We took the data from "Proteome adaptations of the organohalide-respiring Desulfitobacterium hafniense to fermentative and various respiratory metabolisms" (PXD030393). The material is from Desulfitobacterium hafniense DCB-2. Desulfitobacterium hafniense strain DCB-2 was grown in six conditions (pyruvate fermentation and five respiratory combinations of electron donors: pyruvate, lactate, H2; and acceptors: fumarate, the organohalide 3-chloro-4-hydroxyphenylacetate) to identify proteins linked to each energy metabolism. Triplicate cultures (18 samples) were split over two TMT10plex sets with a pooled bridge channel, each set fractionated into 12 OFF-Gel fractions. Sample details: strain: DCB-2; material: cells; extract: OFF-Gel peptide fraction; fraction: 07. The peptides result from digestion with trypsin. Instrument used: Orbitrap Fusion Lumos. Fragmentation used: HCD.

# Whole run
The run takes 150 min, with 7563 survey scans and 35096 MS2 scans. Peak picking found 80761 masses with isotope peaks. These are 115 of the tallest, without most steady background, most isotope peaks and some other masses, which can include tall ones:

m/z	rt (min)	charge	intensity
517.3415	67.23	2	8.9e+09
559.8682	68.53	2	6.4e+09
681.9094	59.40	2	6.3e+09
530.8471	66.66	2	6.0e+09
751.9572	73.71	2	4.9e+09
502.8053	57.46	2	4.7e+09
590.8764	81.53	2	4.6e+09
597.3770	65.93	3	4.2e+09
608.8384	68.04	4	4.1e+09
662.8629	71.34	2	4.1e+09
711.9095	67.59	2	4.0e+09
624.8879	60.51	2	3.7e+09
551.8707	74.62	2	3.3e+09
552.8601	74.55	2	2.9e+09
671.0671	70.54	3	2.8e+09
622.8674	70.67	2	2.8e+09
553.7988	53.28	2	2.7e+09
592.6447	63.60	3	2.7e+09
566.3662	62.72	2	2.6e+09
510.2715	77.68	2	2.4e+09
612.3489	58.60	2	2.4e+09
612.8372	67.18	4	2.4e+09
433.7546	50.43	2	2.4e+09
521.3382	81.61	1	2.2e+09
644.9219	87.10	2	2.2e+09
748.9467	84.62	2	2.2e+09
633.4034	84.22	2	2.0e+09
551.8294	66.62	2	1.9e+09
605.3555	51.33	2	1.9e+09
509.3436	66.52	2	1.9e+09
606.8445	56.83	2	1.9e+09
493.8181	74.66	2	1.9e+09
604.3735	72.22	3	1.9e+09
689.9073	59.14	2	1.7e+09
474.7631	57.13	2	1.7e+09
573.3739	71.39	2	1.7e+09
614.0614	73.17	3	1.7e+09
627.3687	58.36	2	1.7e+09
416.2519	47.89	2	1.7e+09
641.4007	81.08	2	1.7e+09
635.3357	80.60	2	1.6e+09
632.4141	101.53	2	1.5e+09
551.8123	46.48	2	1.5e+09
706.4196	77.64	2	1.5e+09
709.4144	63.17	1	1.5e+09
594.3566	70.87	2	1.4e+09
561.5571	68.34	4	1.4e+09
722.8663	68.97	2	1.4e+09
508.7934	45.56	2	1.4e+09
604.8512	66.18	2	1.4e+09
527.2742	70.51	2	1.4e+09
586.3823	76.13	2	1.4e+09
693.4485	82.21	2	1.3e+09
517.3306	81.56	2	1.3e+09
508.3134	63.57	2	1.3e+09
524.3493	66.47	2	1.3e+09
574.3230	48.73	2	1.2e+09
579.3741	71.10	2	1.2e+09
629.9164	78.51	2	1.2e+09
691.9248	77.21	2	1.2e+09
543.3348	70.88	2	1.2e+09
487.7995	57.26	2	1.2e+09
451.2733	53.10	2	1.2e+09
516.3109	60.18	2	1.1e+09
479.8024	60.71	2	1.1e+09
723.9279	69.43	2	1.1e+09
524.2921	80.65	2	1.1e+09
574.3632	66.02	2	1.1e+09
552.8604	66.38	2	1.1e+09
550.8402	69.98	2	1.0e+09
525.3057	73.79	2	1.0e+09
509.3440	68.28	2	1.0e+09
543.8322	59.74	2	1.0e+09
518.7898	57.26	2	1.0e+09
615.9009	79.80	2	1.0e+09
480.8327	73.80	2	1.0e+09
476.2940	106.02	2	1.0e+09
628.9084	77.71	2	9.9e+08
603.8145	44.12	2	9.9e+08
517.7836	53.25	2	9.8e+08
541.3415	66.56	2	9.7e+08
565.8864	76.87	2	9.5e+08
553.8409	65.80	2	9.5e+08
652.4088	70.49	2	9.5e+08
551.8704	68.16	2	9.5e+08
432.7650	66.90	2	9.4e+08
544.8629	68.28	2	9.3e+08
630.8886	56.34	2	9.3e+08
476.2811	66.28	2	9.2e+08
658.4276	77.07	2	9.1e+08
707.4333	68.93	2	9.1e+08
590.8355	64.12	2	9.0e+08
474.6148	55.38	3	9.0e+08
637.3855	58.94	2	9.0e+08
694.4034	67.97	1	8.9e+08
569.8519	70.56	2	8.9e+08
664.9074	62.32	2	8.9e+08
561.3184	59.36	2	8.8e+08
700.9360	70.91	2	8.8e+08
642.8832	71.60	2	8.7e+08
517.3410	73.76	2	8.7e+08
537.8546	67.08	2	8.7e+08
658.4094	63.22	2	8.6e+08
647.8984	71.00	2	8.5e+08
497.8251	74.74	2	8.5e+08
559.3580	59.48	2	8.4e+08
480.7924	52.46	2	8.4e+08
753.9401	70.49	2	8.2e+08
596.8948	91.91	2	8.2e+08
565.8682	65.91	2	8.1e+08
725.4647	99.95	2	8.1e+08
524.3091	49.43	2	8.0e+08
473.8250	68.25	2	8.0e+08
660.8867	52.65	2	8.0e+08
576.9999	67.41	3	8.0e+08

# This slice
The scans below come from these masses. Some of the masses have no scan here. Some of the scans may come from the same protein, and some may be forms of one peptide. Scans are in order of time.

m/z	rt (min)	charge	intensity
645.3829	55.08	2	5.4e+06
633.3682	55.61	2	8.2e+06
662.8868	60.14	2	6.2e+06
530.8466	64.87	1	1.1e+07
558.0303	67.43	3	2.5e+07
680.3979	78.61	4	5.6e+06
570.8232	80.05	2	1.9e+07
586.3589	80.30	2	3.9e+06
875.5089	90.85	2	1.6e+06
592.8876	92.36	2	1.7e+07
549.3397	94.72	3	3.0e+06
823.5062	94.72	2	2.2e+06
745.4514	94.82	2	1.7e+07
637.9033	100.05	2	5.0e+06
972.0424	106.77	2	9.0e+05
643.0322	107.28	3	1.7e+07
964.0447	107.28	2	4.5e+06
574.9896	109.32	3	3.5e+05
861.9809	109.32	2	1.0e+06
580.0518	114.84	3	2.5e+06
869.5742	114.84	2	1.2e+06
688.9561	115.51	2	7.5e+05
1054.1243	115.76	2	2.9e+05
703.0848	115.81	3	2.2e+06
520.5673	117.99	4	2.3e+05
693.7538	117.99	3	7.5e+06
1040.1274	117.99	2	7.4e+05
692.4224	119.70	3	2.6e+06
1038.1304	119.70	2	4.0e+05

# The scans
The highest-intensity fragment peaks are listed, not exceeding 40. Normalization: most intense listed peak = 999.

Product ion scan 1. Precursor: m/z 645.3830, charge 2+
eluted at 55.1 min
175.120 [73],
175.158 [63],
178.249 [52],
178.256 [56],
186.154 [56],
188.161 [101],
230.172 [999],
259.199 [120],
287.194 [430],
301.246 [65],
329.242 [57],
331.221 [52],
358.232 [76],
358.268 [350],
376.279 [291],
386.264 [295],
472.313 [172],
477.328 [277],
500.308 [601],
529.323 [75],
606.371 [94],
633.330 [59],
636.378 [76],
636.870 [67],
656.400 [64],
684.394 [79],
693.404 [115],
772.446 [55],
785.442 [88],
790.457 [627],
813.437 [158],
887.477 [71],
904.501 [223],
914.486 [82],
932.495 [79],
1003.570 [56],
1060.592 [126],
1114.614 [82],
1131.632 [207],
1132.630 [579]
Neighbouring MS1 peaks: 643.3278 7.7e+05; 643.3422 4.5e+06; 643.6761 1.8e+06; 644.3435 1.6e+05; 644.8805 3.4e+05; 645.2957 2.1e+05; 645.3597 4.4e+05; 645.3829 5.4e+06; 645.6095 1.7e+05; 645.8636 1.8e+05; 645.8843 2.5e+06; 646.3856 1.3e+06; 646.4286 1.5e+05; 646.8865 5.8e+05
Peptide: (+229.16)-GVNPSETK(+229.16), probability 0.99
Assigned peaks:
230.172: tag ion
790.457: y5
500.308: b3
287.194: b1
358.268: a2
386.264: b2
376.279: y1
477.328: y2
904.501: y6
472.313: a3
813.437: b6
259.199: a1
693.404: y4
606.371: y3
785.442: a6
914.486: b7
684.394: b5
636.378: precursor-H2O++
887.477: y6-NH3
636.870: precursor-NH3++
656.400: a5
1003.570: y7
772.446: y5-H2O

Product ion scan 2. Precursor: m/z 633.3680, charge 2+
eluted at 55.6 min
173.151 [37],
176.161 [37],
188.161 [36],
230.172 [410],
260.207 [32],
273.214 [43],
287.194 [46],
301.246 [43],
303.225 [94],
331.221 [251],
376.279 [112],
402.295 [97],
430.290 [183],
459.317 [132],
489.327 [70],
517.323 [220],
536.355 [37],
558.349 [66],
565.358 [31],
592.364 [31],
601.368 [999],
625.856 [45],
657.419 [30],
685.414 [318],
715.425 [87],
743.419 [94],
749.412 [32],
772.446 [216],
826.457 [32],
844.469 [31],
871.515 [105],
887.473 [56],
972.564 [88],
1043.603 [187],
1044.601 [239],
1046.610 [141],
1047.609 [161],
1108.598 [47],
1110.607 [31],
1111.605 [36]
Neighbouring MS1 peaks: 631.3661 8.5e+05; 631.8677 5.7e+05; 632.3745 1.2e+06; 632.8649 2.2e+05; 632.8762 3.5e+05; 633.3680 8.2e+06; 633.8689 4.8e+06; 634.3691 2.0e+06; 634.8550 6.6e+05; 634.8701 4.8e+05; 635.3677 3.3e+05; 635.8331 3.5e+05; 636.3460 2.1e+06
Peptide: (+229.16)-TVSPEM(+15.99)K(+229.16), probability 0.99
Assigned peaks:
601.368: precursor-CH4SO++
230.172: tag ion
685.414: y4-CH4SO
331.221: b1
517.323: b3
772.446: y5-CH4SO
430.290: b2
459.317: y2-CH4SO
376.279: y1
871.515: y6-CH4SO
402.295: a2
303.225: a1
743.419: b5
715.425: a5
489.327: a3
749.412: y4
826.457: b6-CH4SO

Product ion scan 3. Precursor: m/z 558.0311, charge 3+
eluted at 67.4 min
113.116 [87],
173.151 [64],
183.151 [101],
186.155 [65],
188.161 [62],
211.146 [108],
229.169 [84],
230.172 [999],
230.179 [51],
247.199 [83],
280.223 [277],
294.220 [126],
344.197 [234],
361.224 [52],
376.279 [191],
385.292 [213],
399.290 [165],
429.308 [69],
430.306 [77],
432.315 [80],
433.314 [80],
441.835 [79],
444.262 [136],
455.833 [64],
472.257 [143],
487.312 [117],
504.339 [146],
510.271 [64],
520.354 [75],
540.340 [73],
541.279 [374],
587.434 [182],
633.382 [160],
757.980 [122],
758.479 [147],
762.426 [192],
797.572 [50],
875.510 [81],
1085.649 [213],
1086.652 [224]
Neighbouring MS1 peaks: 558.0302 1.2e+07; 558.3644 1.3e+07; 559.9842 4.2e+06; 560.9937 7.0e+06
Peptide: (+229.16)-K(+229.16)PLIEEQK(+229.16), probability 0.99
Assigned peaks:
230.172: tag ion
1086.652: y7 M+1
1085.649: y7
762.426: y4
376.279: y1
587.434: b1
399.290: b3++
633.382: y3
504.339: y2
294.220: b1++
487.312: y2-NH3
875.510: y5
520.354: b5++
455.833: b4++
797.572: b3

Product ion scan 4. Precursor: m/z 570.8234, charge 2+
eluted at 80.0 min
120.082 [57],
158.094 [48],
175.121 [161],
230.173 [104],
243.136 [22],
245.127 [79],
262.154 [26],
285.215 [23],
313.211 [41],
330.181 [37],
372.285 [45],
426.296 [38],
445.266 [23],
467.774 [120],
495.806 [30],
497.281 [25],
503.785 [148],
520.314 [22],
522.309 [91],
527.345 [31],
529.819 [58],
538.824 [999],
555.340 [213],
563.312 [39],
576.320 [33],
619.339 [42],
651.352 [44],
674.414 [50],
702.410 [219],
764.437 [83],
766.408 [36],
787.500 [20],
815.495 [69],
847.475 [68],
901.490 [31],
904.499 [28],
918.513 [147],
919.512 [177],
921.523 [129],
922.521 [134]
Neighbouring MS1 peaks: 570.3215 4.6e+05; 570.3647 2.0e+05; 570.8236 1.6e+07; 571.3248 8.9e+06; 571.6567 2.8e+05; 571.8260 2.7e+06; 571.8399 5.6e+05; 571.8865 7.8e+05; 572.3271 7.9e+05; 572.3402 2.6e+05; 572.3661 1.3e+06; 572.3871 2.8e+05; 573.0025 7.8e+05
Peptide: (+229.16)-M(+15.99)LEFISR, probability 0.99
Assigned peaks:
538.824: precursor-CH4SO++
702.410: b4-CH4SO
555.340: b3-CH4SO
175.121: y1
230.173: tag ion
522.309: y4
764.437: y6
245.127: y2-NH3
815.495: b5-CH4SO
120.082: Imm-F
158.094: y1-NH3
651.352: y5
619.339: b3
426.296: b2-CH4SO
766.408: b4
262.154: y2

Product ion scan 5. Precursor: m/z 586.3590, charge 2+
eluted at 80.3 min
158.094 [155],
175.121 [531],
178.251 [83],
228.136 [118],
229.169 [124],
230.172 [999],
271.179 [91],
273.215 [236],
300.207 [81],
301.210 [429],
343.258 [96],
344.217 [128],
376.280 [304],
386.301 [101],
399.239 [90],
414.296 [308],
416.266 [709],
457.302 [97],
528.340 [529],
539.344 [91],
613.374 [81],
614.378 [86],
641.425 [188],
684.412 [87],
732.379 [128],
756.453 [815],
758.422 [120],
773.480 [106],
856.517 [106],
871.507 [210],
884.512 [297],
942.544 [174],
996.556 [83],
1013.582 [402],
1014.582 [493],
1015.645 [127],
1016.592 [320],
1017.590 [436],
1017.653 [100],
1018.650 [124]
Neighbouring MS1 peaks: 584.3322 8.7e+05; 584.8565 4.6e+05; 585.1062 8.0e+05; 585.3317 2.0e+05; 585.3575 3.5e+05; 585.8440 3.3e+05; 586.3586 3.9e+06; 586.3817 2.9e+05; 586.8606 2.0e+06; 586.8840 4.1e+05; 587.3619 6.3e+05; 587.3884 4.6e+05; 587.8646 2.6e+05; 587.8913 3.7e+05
Peptide: (+229.16)-ALNLDQIR, probability 0.99
Assigned peaks:
230.172: tag ion
756.453: b5
416.266: y3
175.121: y1
528.340: b3
301.210: b1
414.296: b2
884.512: b6
273.215: a1
871.507: y7
641.425: b4
158.094: y1-NH3
758.422: y6
228.136: LN internal
856.517: a6
386.301: a2
271.179: y2-NH3
399.239: y3-NH3

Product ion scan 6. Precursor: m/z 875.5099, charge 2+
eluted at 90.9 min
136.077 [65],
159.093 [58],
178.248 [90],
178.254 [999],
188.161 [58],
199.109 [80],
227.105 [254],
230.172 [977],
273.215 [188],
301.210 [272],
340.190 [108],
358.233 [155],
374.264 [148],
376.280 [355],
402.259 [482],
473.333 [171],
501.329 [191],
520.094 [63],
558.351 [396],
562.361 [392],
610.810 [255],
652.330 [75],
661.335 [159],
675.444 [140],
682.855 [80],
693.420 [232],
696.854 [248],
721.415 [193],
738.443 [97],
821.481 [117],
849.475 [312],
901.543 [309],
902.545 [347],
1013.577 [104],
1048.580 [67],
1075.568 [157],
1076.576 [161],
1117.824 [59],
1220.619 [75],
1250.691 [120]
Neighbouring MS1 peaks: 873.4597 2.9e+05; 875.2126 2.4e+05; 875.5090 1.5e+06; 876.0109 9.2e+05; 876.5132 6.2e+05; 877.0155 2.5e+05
Peptide: (+229.16)-ATVGYQPEIWK(+229.16), probability 0.99
Assigned peaks:
230.172: tag ion
402.259: b2
558.351: b4
562.361: y2
376.280: y1
902.545: y5 M+1
849.475: b6
901.543: y5
301.210: b1
227.105: PE internal
693.420: a5
721.415: b5
501.329: b3
273.215: a1
473.333: a3
1076.576: b8 M+1
1075.568: b8
374.264: a2
675.444: y3
821.481: a6
340.190: PEI internal
199.109: PE-CO internal
136.077: Imm-Y
159.093: Imm-W

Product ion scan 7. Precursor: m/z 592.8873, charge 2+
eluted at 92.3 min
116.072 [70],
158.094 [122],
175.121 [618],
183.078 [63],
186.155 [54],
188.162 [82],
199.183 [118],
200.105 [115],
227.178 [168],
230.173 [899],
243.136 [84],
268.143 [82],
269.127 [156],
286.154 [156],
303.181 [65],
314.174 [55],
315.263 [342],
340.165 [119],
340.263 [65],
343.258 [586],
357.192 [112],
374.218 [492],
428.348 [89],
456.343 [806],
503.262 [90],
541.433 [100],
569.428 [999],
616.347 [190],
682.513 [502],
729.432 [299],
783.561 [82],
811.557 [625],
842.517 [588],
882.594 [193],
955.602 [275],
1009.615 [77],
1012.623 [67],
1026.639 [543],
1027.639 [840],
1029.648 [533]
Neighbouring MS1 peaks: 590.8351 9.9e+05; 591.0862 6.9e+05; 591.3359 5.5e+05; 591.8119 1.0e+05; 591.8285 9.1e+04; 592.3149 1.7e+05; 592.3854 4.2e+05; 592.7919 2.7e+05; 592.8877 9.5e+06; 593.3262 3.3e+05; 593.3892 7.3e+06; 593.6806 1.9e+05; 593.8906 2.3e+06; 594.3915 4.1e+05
Peptide: (+229.16)-LLIIEAQR, probability 0.99
Assigned peaks:
569.428: b3
230.173: tag ion
456.343: b2
811.557: b5
175.121: y1
842.517: y7
343.258: b1
682.513: b4
374.218: y3
315.263: a1
729.432: y6
882.594: b6
616.347: y5
227.178: LI internal
286.154: y2-NH3
158.094: y1-NH3
199.183: LI-CO internal
200.105: AQ internal
357.192: y3-NH3
541.433: a3
503.262: y4
428.348: a2
243.136: IE internal
783.561: a5
340.263: LII internal
303.181: y2
314.174: IEA internal

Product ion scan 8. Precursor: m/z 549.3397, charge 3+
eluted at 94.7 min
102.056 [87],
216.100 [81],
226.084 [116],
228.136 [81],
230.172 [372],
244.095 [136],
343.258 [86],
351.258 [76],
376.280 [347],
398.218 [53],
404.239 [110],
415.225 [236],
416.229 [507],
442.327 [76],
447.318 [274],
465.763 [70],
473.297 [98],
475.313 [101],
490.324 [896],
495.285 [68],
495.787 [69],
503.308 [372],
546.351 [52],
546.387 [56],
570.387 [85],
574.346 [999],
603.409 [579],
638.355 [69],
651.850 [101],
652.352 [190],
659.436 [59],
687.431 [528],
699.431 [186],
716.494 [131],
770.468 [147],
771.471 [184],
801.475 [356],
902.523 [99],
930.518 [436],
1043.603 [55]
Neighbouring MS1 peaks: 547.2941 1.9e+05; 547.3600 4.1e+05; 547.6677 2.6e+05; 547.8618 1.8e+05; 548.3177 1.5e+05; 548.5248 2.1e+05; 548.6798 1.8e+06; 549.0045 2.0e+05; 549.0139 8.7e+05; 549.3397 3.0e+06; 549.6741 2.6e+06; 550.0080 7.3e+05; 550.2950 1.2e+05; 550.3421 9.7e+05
Peptide: (+229.16)-SSVALNELINK(+229.16), probability 0.99
Assigned peaks:
574.346: b4
490.324: y2
603.409: y3
687.431: b5
930.518: b7
230.172: tag ion
503.308: b3
801.475: b6
376.280: y1
244.095: NE internal
716.494: y4
226.084: NE-H2O internal
404.239: b2
475.313: a3
902.523: a7
473.297: y2-NH3
102.056: Imm-E
216.100: NE-CO internal
228.136: LN internal
659.436: a5
1043.603: b8
546.351: a4

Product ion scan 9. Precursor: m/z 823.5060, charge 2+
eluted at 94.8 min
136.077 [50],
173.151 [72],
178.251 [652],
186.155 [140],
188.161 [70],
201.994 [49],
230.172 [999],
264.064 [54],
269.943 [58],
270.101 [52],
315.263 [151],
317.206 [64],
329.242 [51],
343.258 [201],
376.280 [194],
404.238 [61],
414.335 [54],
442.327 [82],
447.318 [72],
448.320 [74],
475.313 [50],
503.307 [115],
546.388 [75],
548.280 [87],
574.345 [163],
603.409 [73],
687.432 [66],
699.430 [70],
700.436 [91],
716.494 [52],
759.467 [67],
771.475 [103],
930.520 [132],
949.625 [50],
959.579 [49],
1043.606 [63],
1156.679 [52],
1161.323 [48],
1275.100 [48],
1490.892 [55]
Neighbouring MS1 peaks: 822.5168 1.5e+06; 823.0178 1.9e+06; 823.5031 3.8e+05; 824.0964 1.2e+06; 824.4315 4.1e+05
The same neutral mass as scan 8, at another charge and at about the same time. Recurring here: scan 8's b3, b4, b5, b7, b8, y1, y3 and y4.
Peptide: (+229.16)-SSVALNELINK(+229.16), probability 0.99
Assigned peaks:
230.172: tag ion
376.280: y1
574.345: b4
930.520: b7
503.307: b3
603.409: y3
687.432: b5
317.206: b1
1043.606: b8
404.238: b2
716.494: y4
475.313: a3
959.579: y6

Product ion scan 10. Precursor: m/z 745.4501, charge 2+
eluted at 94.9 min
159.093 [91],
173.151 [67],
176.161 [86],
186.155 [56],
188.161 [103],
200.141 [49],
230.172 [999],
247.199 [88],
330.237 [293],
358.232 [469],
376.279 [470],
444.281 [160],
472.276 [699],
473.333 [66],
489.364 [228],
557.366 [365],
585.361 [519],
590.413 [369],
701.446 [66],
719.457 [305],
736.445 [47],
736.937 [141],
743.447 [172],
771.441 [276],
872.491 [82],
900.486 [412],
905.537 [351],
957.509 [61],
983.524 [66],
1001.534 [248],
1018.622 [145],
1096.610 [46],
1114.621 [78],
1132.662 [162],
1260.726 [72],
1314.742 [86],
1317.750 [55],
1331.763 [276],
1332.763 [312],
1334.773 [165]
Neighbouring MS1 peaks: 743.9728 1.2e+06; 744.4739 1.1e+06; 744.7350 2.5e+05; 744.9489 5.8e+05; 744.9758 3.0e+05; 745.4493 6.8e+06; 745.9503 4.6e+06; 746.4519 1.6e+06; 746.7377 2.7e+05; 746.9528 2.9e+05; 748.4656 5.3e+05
Peptide: (+229.16)-QNLWETLK(+229.16), probability 0.99
Assigned peaks:
230.172: tag ion
472.276: b2
585.361: b3
376.279: y1
358.232: b1
900.486: b5
590.413: y3
557.366: a3
905.537: y5
719.457: y4
330.237: a1
771.441: b4
1001.534: b6
489.364: y2
743.447: a4
1132.662: y7
444.281: a2
1018.622: y6
736.937: precursor-NH3++
159.093: Imm-W
872.491: a5
1114.621: b7
701.446: y4-H2O
983.524: b6-H2O
736.445: precursor-H2O++
1096.610: b7-H2O

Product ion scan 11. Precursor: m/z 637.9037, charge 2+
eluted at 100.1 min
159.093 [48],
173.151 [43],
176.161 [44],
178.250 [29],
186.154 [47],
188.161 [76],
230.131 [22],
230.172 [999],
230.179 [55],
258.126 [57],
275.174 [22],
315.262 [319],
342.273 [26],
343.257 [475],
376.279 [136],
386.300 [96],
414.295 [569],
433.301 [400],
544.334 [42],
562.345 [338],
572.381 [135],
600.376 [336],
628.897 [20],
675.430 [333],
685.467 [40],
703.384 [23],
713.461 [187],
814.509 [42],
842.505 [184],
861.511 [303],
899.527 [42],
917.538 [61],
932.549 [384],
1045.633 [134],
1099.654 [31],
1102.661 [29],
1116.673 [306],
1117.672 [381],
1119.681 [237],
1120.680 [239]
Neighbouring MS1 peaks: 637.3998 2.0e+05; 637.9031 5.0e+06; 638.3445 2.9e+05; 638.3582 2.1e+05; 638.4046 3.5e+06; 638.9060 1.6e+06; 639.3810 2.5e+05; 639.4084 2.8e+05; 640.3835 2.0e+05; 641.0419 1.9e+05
Peptide: (+229.16)-LAWLEGK(+229.16), probability 0.99
Assigned peaks:
230.172: tag ion
414.295: b2
343.257: b1
433.301: y2
932.549: y6
562.345: y3
600.376: b3
675.430: y4
315.262: a1
861.511: y5
713.461: b4
842.505: b5
376.279: y1
572.381: a3
386.300: a2
258.126: AW internal
159.093: Imm-W
899.527: b6
814.509: a5
544.334: y3-H2O
685.467: a4
230.131: AW-CO internal
628.897: precursor-H2O++

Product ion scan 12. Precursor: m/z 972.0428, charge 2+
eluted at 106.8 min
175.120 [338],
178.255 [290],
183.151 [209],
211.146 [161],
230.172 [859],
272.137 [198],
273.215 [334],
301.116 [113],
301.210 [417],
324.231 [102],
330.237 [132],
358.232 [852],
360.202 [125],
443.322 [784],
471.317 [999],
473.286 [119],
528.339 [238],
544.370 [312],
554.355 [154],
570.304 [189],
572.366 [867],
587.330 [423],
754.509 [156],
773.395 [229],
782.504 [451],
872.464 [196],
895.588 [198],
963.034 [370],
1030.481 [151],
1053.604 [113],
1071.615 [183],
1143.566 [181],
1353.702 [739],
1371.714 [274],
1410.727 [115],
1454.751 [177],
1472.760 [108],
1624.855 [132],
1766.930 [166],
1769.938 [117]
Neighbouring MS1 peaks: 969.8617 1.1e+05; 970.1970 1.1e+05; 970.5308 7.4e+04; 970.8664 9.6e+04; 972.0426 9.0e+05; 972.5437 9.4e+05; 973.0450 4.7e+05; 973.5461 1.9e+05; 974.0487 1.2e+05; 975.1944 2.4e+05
Peptide: unknown

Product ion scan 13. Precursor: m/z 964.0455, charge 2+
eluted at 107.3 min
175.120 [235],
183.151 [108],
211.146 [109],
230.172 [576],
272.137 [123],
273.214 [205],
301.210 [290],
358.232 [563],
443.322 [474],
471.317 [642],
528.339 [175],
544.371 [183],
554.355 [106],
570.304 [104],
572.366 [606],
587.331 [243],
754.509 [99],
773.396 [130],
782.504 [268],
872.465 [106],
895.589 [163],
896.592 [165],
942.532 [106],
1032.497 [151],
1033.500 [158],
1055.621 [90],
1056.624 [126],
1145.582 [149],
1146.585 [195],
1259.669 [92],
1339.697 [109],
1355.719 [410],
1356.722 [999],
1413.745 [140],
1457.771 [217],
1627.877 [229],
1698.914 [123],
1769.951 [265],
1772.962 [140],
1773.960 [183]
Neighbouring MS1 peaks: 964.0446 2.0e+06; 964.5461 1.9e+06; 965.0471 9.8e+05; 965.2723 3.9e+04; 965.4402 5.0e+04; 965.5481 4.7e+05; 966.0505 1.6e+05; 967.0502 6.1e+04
Peptide: (+229.16)-AGLTPILC(+57.02)VGENLANR, probability 0.99
Assigned peaks:
471.317: b3
572.366: b4
230.172: tag ion
358.232: b2
443.322: a3
1355.719: y12
301.210: b1
782.504: b6
587.331: y5
175.120: y1
273.214: a1
1146.585: y10 M+1
544.371: a4
896.592: b7 M+1
895.589: b7
1033.500: y9 M+1
1032.497: y9
1145.582: y10
773.396: y7
272.137: y2-NH3
211.146: PI internal
183.151: PI-CO internal
872.465: y8
554.355: b4-H2O
570.304: y5-NH3
754.509: a6
1055.621: b8

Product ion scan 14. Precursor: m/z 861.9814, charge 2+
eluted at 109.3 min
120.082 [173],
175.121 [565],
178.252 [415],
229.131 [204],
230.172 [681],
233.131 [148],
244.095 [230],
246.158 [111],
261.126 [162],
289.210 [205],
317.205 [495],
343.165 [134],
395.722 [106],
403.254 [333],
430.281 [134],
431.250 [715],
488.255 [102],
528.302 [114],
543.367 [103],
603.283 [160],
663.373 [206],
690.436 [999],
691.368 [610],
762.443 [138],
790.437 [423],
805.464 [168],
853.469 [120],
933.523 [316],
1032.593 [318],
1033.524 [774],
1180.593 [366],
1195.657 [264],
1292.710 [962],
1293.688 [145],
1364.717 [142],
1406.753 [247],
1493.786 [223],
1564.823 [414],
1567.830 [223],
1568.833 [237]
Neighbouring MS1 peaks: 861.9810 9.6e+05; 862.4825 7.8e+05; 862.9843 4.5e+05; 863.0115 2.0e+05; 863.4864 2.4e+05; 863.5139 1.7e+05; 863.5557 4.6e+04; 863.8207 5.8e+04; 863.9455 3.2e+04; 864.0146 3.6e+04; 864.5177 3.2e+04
Peptide: (+229.16)-SNPYVQDFIALAR, probability 0.99
Assigned peaks:
690.436: y6
1292.710: y11
1033.524: b7
431.250: b2
230.172: tag ion
691.368: b4
175.121: y1
317.205: b1
790.437: b5
1180.593: b8
403.254: a2
1032.593: y9
933.523: y8
1195.657: y10
1406.753: y12
244.095: QD internal
663.373: a4
289.210: a1
229.131: y2-NH3
120.082: Imm-F
805.464: y7
261.126: PY internal
603.283: PYVQD internal
233.131: PY-CO internal
1293.688: b9
1364.717: b10
762.443: a5
430.281: y4
343.165: VQD internal
853.469: precursor-NH3++
528.302: b3
246.158: y2
543.367: y5
488.255: PYVQ internal

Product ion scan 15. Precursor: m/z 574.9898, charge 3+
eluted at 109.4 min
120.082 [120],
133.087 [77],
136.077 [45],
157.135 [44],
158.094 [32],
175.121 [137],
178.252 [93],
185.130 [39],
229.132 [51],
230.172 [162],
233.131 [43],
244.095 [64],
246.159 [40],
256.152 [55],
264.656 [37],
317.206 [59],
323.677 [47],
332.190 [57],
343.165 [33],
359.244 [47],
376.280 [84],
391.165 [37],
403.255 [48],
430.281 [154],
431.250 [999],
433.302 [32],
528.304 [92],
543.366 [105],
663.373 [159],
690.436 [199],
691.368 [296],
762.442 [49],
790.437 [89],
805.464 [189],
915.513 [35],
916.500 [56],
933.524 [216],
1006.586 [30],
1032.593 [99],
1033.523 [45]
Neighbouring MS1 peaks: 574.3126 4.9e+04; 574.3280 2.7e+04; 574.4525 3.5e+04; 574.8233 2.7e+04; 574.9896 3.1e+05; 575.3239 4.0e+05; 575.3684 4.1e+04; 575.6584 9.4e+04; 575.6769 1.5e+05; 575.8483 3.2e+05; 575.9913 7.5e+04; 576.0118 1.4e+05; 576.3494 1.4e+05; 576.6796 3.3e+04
Same neutral mass as scan 14, in a different charge state and at about the same time. Recurring here: that scan's y1, y2, y4, y5, y6, y7, y8 and y9.
Peptide: (+229.16)-SNPYVQDFIALAR, probability 0.99
Assigned peaks:
431.250: b2
691.368: b4
933.524: y8
690.436: y6
805.464: y7
230.172: tag ion
663.373: a4
430.281: y4
175.121: y1
120.082: Imm-F
543.366: y5
1032.593: y9
528.304: b3
790.437: b5
244.095: QD internal
317.206: b1
916.500: y8-NH3
229.132: y2-NH3
762.442: a5
403.255: a2
359.244: y3
1033.523: b7
136.077: Imm-Y
157.135: IA-CO internal
246.159: y2
185.130: IA internal
391.165: QDF internal
915.513: y8-H2O
343.165: VQD internal
158.094: y1-NH3

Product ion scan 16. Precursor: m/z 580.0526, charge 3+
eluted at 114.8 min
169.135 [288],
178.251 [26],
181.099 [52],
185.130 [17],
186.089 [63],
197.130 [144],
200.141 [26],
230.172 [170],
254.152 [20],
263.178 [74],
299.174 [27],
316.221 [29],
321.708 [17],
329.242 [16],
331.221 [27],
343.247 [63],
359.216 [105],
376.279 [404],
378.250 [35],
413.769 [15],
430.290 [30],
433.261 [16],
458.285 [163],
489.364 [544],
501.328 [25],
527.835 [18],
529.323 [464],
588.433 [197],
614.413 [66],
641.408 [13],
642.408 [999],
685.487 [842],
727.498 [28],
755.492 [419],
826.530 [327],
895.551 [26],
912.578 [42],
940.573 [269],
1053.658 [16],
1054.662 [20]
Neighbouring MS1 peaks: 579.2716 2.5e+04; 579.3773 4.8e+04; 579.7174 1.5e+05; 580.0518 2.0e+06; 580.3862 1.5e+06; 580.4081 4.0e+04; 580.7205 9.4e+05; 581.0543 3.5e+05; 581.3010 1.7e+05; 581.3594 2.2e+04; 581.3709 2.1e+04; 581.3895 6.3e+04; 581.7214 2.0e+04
Peptide: (+229.16)-EVALIANIPVIK(+229.16), probability 0.99
Assigned peaks:
642.408: b4
685.487: y4
489.364: y2
529.323: b3
755.492: b5
376.279: y1
826.530: b6
169.135: PV-CO internal
940.573: b7
588.433: y3
230.172: tag ion
458.285: b2
197.130: PV internal
359.216: b1
614.413: a4
186.089: AN internal
343.247: y4++
912.578: a7
430.290: a2
727.498: a5
299.174: IAN internal
331.221: a1
501.328: a3
1054.662: b8 M+1
185.130: AL internal
1053.658: b8

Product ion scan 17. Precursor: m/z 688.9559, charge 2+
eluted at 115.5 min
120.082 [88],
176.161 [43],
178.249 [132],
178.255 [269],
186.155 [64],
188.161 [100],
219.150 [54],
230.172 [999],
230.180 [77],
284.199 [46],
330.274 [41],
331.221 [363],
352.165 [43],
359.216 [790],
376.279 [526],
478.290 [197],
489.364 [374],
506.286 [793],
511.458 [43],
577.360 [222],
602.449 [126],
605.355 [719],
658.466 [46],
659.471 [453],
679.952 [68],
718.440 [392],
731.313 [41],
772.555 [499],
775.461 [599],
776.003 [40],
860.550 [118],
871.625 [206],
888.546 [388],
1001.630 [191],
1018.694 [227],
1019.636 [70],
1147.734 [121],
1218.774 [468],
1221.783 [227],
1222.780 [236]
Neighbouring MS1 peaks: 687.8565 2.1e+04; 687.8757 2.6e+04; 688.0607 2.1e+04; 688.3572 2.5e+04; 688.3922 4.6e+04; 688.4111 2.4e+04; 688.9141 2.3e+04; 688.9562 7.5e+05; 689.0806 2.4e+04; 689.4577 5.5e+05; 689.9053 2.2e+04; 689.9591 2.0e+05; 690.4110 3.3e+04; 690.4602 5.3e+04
Peptide: (+229.16)-EFVLGLLK(+229.16), probability 0.99
Assigned peaks:
230.172: tag ion
506.286: b2
359.216: b1
605.355: b3
775.461: b5
376.279: y1
772.555: y5
659.471: y4
718.440: b4
888.546: b6
489.364: y2
331.221: a1
1018.694: y7
577.360: a3
871.625: y6
478.290: a2
1001.630: b7
602.449: y3
860.550: a6
120.082: Imm-F
679.952: precursor-H2O++
284.199: LGL internal

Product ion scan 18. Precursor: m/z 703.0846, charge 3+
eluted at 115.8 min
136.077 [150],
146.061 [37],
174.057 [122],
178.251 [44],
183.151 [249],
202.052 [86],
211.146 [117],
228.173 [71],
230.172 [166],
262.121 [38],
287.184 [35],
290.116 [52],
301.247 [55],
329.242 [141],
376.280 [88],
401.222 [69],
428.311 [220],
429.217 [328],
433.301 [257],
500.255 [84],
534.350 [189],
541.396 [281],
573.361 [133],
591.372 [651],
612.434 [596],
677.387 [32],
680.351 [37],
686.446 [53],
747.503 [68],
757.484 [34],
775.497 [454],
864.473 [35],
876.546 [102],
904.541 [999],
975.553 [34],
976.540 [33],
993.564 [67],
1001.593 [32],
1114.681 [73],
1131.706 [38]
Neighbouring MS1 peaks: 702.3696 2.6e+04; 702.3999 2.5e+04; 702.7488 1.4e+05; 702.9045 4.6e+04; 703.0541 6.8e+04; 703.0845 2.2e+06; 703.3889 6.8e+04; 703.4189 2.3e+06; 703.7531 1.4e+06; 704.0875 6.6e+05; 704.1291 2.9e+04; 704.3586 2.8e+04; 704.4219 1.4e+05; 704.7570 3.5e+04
Peptide: (+229.16)-VVIAYEPIW(+31.99)AIGTGK(+229.16), probability 0.85; or something else, probability 0.15
Assigned peaks:
904.541: b6
591.372: y4
612.434: b4
775.497: b5
429.217: PIW(+31.99) internal
541.396: b3
433.301: y2
183.151: PI-CO internal
428.311: b2
534.350: y3
230.172: tag ion
136.077: Imm-Y
329.242: b1
573.361: y4-H2O
211.146: PI internal
876.546: a6
376.280: y1
500.255: PIW(+31.99)A internal
1114.681: b8
747.503: a5
993.564: y7
301.247: a1
686.446: y5-H2O
290.116: W(+31.99)A internal
262.121: W(+31.99)A-CO internal
287.184: y4-H2O++
757.484: b5-H2O
975.553: y7-H2O
976.540: y7-NH3
1001.593: b7

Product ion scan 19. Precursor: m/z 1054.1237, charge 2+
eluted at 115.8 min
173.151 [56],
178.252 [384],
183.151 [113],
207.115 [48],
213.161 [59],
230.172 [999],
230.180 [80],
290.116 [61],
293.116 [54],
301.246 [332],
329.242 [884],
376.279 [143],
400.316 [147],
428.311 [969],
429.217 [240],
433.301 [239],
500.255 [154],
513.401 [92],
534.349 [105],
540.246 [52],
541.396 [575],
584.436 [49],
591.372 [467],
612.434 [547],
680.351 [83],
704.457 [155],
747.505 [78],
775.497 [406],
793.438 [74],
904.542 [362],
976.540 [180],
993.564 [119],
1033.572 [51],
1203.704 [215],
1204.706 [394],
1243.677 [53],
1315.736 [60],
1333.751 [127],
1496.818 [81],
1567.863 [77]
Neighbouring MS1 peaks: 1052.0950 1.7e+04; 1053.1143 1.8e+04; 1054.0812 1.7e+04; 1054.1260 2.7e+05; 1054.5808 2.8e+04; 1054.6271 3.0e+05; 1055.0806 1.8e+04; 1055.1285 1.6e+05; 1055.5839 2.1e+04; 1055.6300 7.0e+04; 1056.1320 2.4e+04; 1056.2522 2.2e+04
The same neutral mass as scan 18, at another charge and at about the same time. Shared peaks include that scan's b4, b5, b6, y1, y2, y3, y4 and y7.
Peptide: (+229.16)-VVIAYEPIW(+31.99)AIGTGK(+229.16), probability 0.85; or something else, probability 0.15
Assigned peaks:
230.172: tag ion
428.311: b2
329.242: b1
541.396: b3
612.434: b4
591.372: y4
775.497: b5
904.542: b6
301.246: a1
429.217: PIW(+31.99) internal
433.301: y2
1203.704: y9
976.540: y7-NH3
704.457: y5
500.255: PIW(+31.99)A internal
400.316: a2
376.279: y1
993.564: y7
534.349: y3
513.401: a3
747.505: a5
290.116: W(+31.99)A internal
213.161: VI internal
293.116: YE internal
584.436: a4

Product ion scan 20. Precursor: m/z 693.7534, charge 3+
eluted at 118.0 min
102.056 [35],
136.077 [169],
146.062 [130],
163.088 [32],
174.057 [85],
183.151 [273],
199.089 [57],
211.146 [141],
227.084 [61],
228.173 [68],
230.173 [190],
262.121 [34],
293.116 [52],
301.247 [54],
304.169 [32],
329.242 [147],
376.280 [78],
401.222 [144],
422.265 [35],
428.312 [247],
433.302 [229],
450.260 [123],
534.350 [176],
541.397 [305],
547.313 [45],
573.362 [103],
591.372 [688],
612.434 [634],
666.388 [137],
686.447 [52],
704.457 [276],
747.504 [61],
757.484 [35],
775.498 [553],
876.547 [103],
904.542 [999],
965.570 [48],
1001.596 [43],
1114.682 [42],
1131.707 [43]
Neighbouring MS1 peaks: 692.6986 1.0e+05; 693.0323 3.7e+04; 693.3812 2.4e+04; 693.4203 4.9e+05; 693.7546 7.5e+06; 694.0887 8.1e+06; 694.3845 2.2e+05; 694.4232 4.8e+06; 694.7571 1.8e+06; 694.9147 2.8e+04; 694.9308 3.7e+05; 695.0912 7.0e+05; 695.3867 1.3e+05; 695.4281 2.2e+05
Compared with scan 18, the neutral mass is about 27.99 Da lighter. Recurring here: scan 18's b5, b6, b7, b8, y1, y2, y3 and y4. Moved by the same mass: scan 18's y7 to 965.570.
Peptide: (+229.16)-VVIAYEPIW(+3.99)AIGTGK(+229.16), probability 0.90
Assigned peaks:
904.542: b6
591.372: y4
612.434: b4
775.498: b5
541.397: b3
704.457: y5
183.151: PI-CO internal
428.312: b2
433.302: y2
230.173: tag ion
534.350: y3
136.077: Imm-Y
329.242: b1
401.222: PIW(+3.99) internal
211.146: PI internal
876.547: a6
573.362: y4-H2O
376.280: y1
747.504: a5
301.247: a1
686.447: y5-H2O
293.116: YE internal
965.570: y7
1001.596: b7
1114.682: b8
102.056: Imm-E
757.484: b5-H2O
262.121: W(+3.99)A internal
304.169: IW(+3.99) internal

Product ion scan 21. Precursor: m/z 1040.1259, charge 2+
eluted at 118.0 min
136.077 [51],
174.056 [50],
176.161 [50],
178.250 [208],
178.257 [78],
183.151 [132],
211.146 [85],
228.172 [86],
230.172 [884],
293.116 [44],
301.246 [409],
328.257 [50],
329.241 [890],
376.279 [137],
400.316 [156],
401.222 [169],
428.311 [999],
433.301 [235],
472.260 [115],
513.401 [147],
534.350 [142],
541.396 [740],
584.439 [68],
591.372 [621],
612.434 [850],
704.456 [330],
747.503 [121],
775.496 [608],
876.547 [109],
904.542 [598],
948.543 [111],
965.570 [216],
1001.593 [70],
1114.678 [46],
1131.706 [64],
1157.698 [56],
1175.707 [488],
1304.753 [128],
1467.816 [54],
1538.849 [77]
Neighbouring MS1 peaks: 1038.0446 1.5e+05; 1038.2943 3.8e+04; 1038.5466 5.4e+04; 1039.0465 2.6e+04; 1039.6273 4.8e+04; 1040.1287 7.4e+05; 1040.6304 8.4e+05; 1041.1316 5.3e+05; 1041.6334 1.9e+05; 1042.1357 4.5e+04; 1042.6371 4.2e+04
Same neutral mass as scan 20, at another charge and at about the same time. Recurring here: that scan's b7, b8, y1, y2, y3, y4, y5 and y7.
Peptide: (+229.16)-VVIAYEPIW(+3.99)AIGTGK(+229.16), probability 0.85; or something else, probability 0.15
Assigned peaks:
428.311: b2
329.241: b1
230.172: tag ion
612.434: b4
541.396: b3
591.372: y4
775.496: b5
904.542: b6
1175.707: y9
301.246: a1
704.456: y5
433.301: y2
965.570: y7
401.222: PIW(+3.99) internal
400.316: a2
513.401: a3
534.350: y3
376.279: y1
183.151: PI-CO internal
1304.753: b9
747.503: a5
472.260: PIW(+3.99)A internal
948.543: y7-NH3
876.547: a6
211.146: PI internal
1538.849: y12
1001.593: b7
584.439: a4
1157.698: y9-H2O
1467.816: y11
136.077: Imm-Y
1114.678: b8
293.116: YE internal

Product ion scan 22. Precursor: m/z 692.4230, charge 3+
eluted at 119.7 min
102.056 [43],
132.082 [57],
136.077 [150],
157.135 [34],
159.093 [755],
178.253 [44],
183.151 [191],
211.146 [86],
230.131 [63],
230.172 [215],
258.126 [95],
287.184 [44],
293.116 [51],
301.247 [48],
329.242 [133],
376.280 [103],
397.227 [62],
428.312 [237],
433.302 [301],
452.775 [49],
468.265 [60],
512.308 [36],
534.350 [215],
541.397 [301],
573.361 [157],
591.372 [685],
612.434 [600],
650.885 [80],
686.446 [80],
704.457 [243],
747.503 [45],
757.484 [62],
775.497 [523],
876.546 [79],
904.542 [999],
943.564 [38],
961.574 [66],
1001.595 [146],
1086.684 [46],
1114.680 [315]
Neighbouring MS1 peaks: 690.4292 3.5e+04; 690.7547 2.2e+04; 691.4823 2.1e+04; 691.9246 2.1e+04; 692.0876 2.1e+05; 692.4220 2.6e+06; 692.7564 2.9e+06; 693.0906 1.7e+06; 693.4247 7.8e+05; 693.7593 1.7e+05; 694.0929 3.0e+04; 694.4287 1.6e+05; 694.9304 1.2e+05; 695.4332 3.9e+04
Compared with scan 21, the neutral mass is about 3.99 Da lighter. Recurring here: that scan's b6, b7, b8, y1, y2, y3, y4 and y5. Moved by the same mass: that scan's y7 to 961.574.
Peptide: (+229.16)-VVIAYEPIWAIGTGK(+229.16), probability 0.99
Assigned peaks:
904.542: b6
159.093: Imm-W
591.372: y4
612.434: b4
775.497: b5
1114.680: b8
541.397: b3
433.302: y2
704.457: y5
428.312: b2
534.350: y3
230.172: tag ion
183.151: PI-CO internal
573.361: y4-H2O
136.077: Imm-Y
1001.595: b7
329.242: b1
376.280: y1
258.126: WA internal
211.146: PI internal
686.446: y5-H2O
650.885: y10++
876.546: a6
961.574: y7
230.131: WA-CO internal
397.227: PIW internal
757.484: b5-H2O
468.265: PIWA internal
293.116: YE internal
301.247: a1
1086.684: a8
747.503: a5
287.184: y4-H2O++
102.056: Imm-E
943.564: y7-H2O

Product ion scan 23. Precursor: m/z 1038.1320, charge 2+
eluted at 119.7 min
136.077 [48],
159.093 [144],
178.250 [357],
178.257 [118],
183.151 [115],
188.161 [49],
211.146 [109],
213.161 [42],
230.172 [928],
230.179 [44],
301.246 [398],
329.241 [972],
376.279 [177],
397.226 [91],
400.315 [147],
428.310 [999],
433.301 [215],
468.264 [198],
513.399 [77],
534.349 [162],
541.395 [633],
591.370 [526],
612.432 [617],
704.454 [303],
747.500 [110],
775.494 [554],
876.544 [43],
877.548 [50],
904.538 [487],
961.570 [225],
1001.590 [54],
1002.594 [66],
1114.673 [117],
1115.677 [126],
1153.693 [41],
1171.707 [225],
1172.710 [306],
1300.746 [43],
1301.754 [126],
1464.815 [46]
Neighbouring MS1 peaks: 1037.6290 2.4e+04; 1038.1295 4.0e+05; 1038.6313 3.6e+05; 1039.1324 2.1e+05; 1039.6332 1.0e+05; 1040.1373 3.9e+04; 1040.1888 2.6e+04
Same neutral mass as scan 22, at another charge and at about the same time. The peaks in common include scan 22's b7, b8, y1, y2, y3, y4, y5 and y7.
Peptide: (+229.16)-VVIAYEPIWAIGTGK(+229.16), probability 0.99
Assigned peaks:
428.310: b2
329.241: b1
230.172: tag ion
541.395: b3
612.432: b4
775.494: b5
591.370: y4
904.538: b6
301.246: a1
1172.710: y9 M+1
704.454: y5
961.570: y7
1171.707: y9
433.301: y2
468.264: PIWA internal
376.279: y1
534.349: y3
400.315: a2
159.093: Imm-W
1115.677: b8 M+1
1114.673: b8
183.151: PI-CO internal
747.500: a5
211.146: PI internal
397.226: PIW internal
513.399: a3
1002.594: b7 M+1
1001.590: b7
136.077: Imm-Y
876.544: a6
1300.746: b9
213.161: VI internal
1153.693: y9-H2O

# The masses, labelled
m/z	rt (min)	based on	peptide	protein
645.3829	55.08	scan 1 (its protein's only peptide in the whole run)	(+229.16)-GVNPSETK(+229.16)	Putative cell wall binding repeat 2-containing protein (B8FTS6) (rests on one peptide)
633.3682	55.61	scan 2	(+229.16)-TVSPEM(+15.99)K(+229.16)	Polynucleotide adenylyltransferase region (B8FPL4)
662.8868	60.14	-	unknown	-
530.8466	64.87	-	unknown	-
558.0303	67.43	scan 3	(+229.16)-K(+229.16)PLIEEQK(+229.16)	Polynucleotide adenylyltransferase region (B8FPL4)
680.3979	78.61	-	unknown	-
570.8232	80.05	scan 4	(+229.16)-M(+15.99)LEFISR	minE
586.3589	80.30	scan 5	(+229.16)-ALNLDQIR	Arsenate reductase and related (B8FYN7)
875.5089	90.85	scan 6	(+229.16)-ATVGYQPEIWK(+229.16)	Arsenate reductase and related (B8FYN7)
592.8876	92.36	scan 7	(+229.16)-LLIIEAQR	Cobalt transport protein (B8FSB5)
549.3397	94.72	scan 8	(+229.16)-SSVALNELINK(+229.16)	Arsenate reductase and related (B8FYN7)
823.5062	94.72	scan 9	(+229.16)-SSVALNELINK(+229.16)	Arsenate reductase and related (B8FYN7)
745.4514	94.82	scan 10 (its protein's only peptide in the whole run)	(+229.16)-QNLWETLK(+229.16)	Uroporphyrinogen-III decarboxylase-like protein (B8FS23) (rests on one peptide)
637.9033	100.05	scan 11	(+229.16)-LAWLEGK(+229.16)	Polynucleotide adenylyltransferase region (B8FPL4)
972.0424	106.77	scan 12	unknown	-
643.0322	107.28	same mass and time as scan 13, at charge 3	(+229.16)-AGLTPILC(+57.02)VGENLANR	tpiA
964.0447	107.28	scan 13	(+229.16)-AGLTPILC(+57.02)VGENLANR	tpiA
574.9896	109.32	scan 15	(+229.16)-SNPYVQDFIALAR	Polynucleotide adenylyltransferase region (B8FPL4)
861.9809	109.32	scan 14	(+229.16)-SNPYVQDFIALAR	Polynucleotide adenylyltransferase region (B8FPL4)
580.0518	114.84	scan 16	(+229.16)-EVALIANIPVIK(+229.16)	minE
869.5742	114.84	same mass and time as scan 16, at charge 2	(+229.16)-EVALIANIPVIK(+229.16)	minE
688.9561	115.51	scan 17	(+229.16)-EFVLGLLK(+229.16)	Polynucleotide adenylyltransferase region (B8FPL4)
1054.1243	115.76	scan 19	(+229.16)-VVIAYEPIW(+31.99)AIGTGK(+229.16)	tpiA
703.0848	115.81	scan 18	(+229.16)-VVIAYEPIW(+31.99)AIGTGK(+229.16)	tpiA
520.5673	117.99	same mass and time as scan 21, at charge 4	(+229.16)-VVIAYEPIW(+3.99)AIGTGK(+229.16)	tpiA
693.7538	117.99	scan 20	(+229.16)-VVIAYEPIW(+3.99)AIGTGK(+229.16)	tpiA
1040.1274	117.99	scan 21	(+229.16)-VVIAYEPIW(+3.99)AIGTGK(+229.16)	tpiA
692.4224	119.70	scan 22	(+229.16)-VVIAYEPIWAIGTGK(+229.16)	tpiA
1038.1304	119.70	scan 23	(+229.16)-VVIAYEPIWAIGTGK(+229.16)	tpiA

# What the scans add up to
- Scans 2, 3, 11, 14, 15 and 17: 5 peptides of Polynucleotide adenylyltransferase region (Dhaf_3428, B8FPL4). These scans cover residues 36-48, 181-188, 317-323, 836-842 and 851-858 of its 873 residues.
- Scans 4 and 16: 2 peptides of Cell division topological specificity factor (minE, B8FUT0). These scans cover residues 1-7 and 71-82 of its 91 residues.
- Scans 5, 6, 8 and 9: 3 peptides of Arsenate reductase and related (Dhaf_2937, B8FYN7). These scans cover residues 48-58, 65-72 and 99-109 of its 112 residues.
- Scans 13, 18, 19, 20, 21, 22 and 23: 2 peptides of Triosephosphate isomerase (tpiA, B8FXW1). These scans cover residues 121-136 and 164-178 of its 255 residues.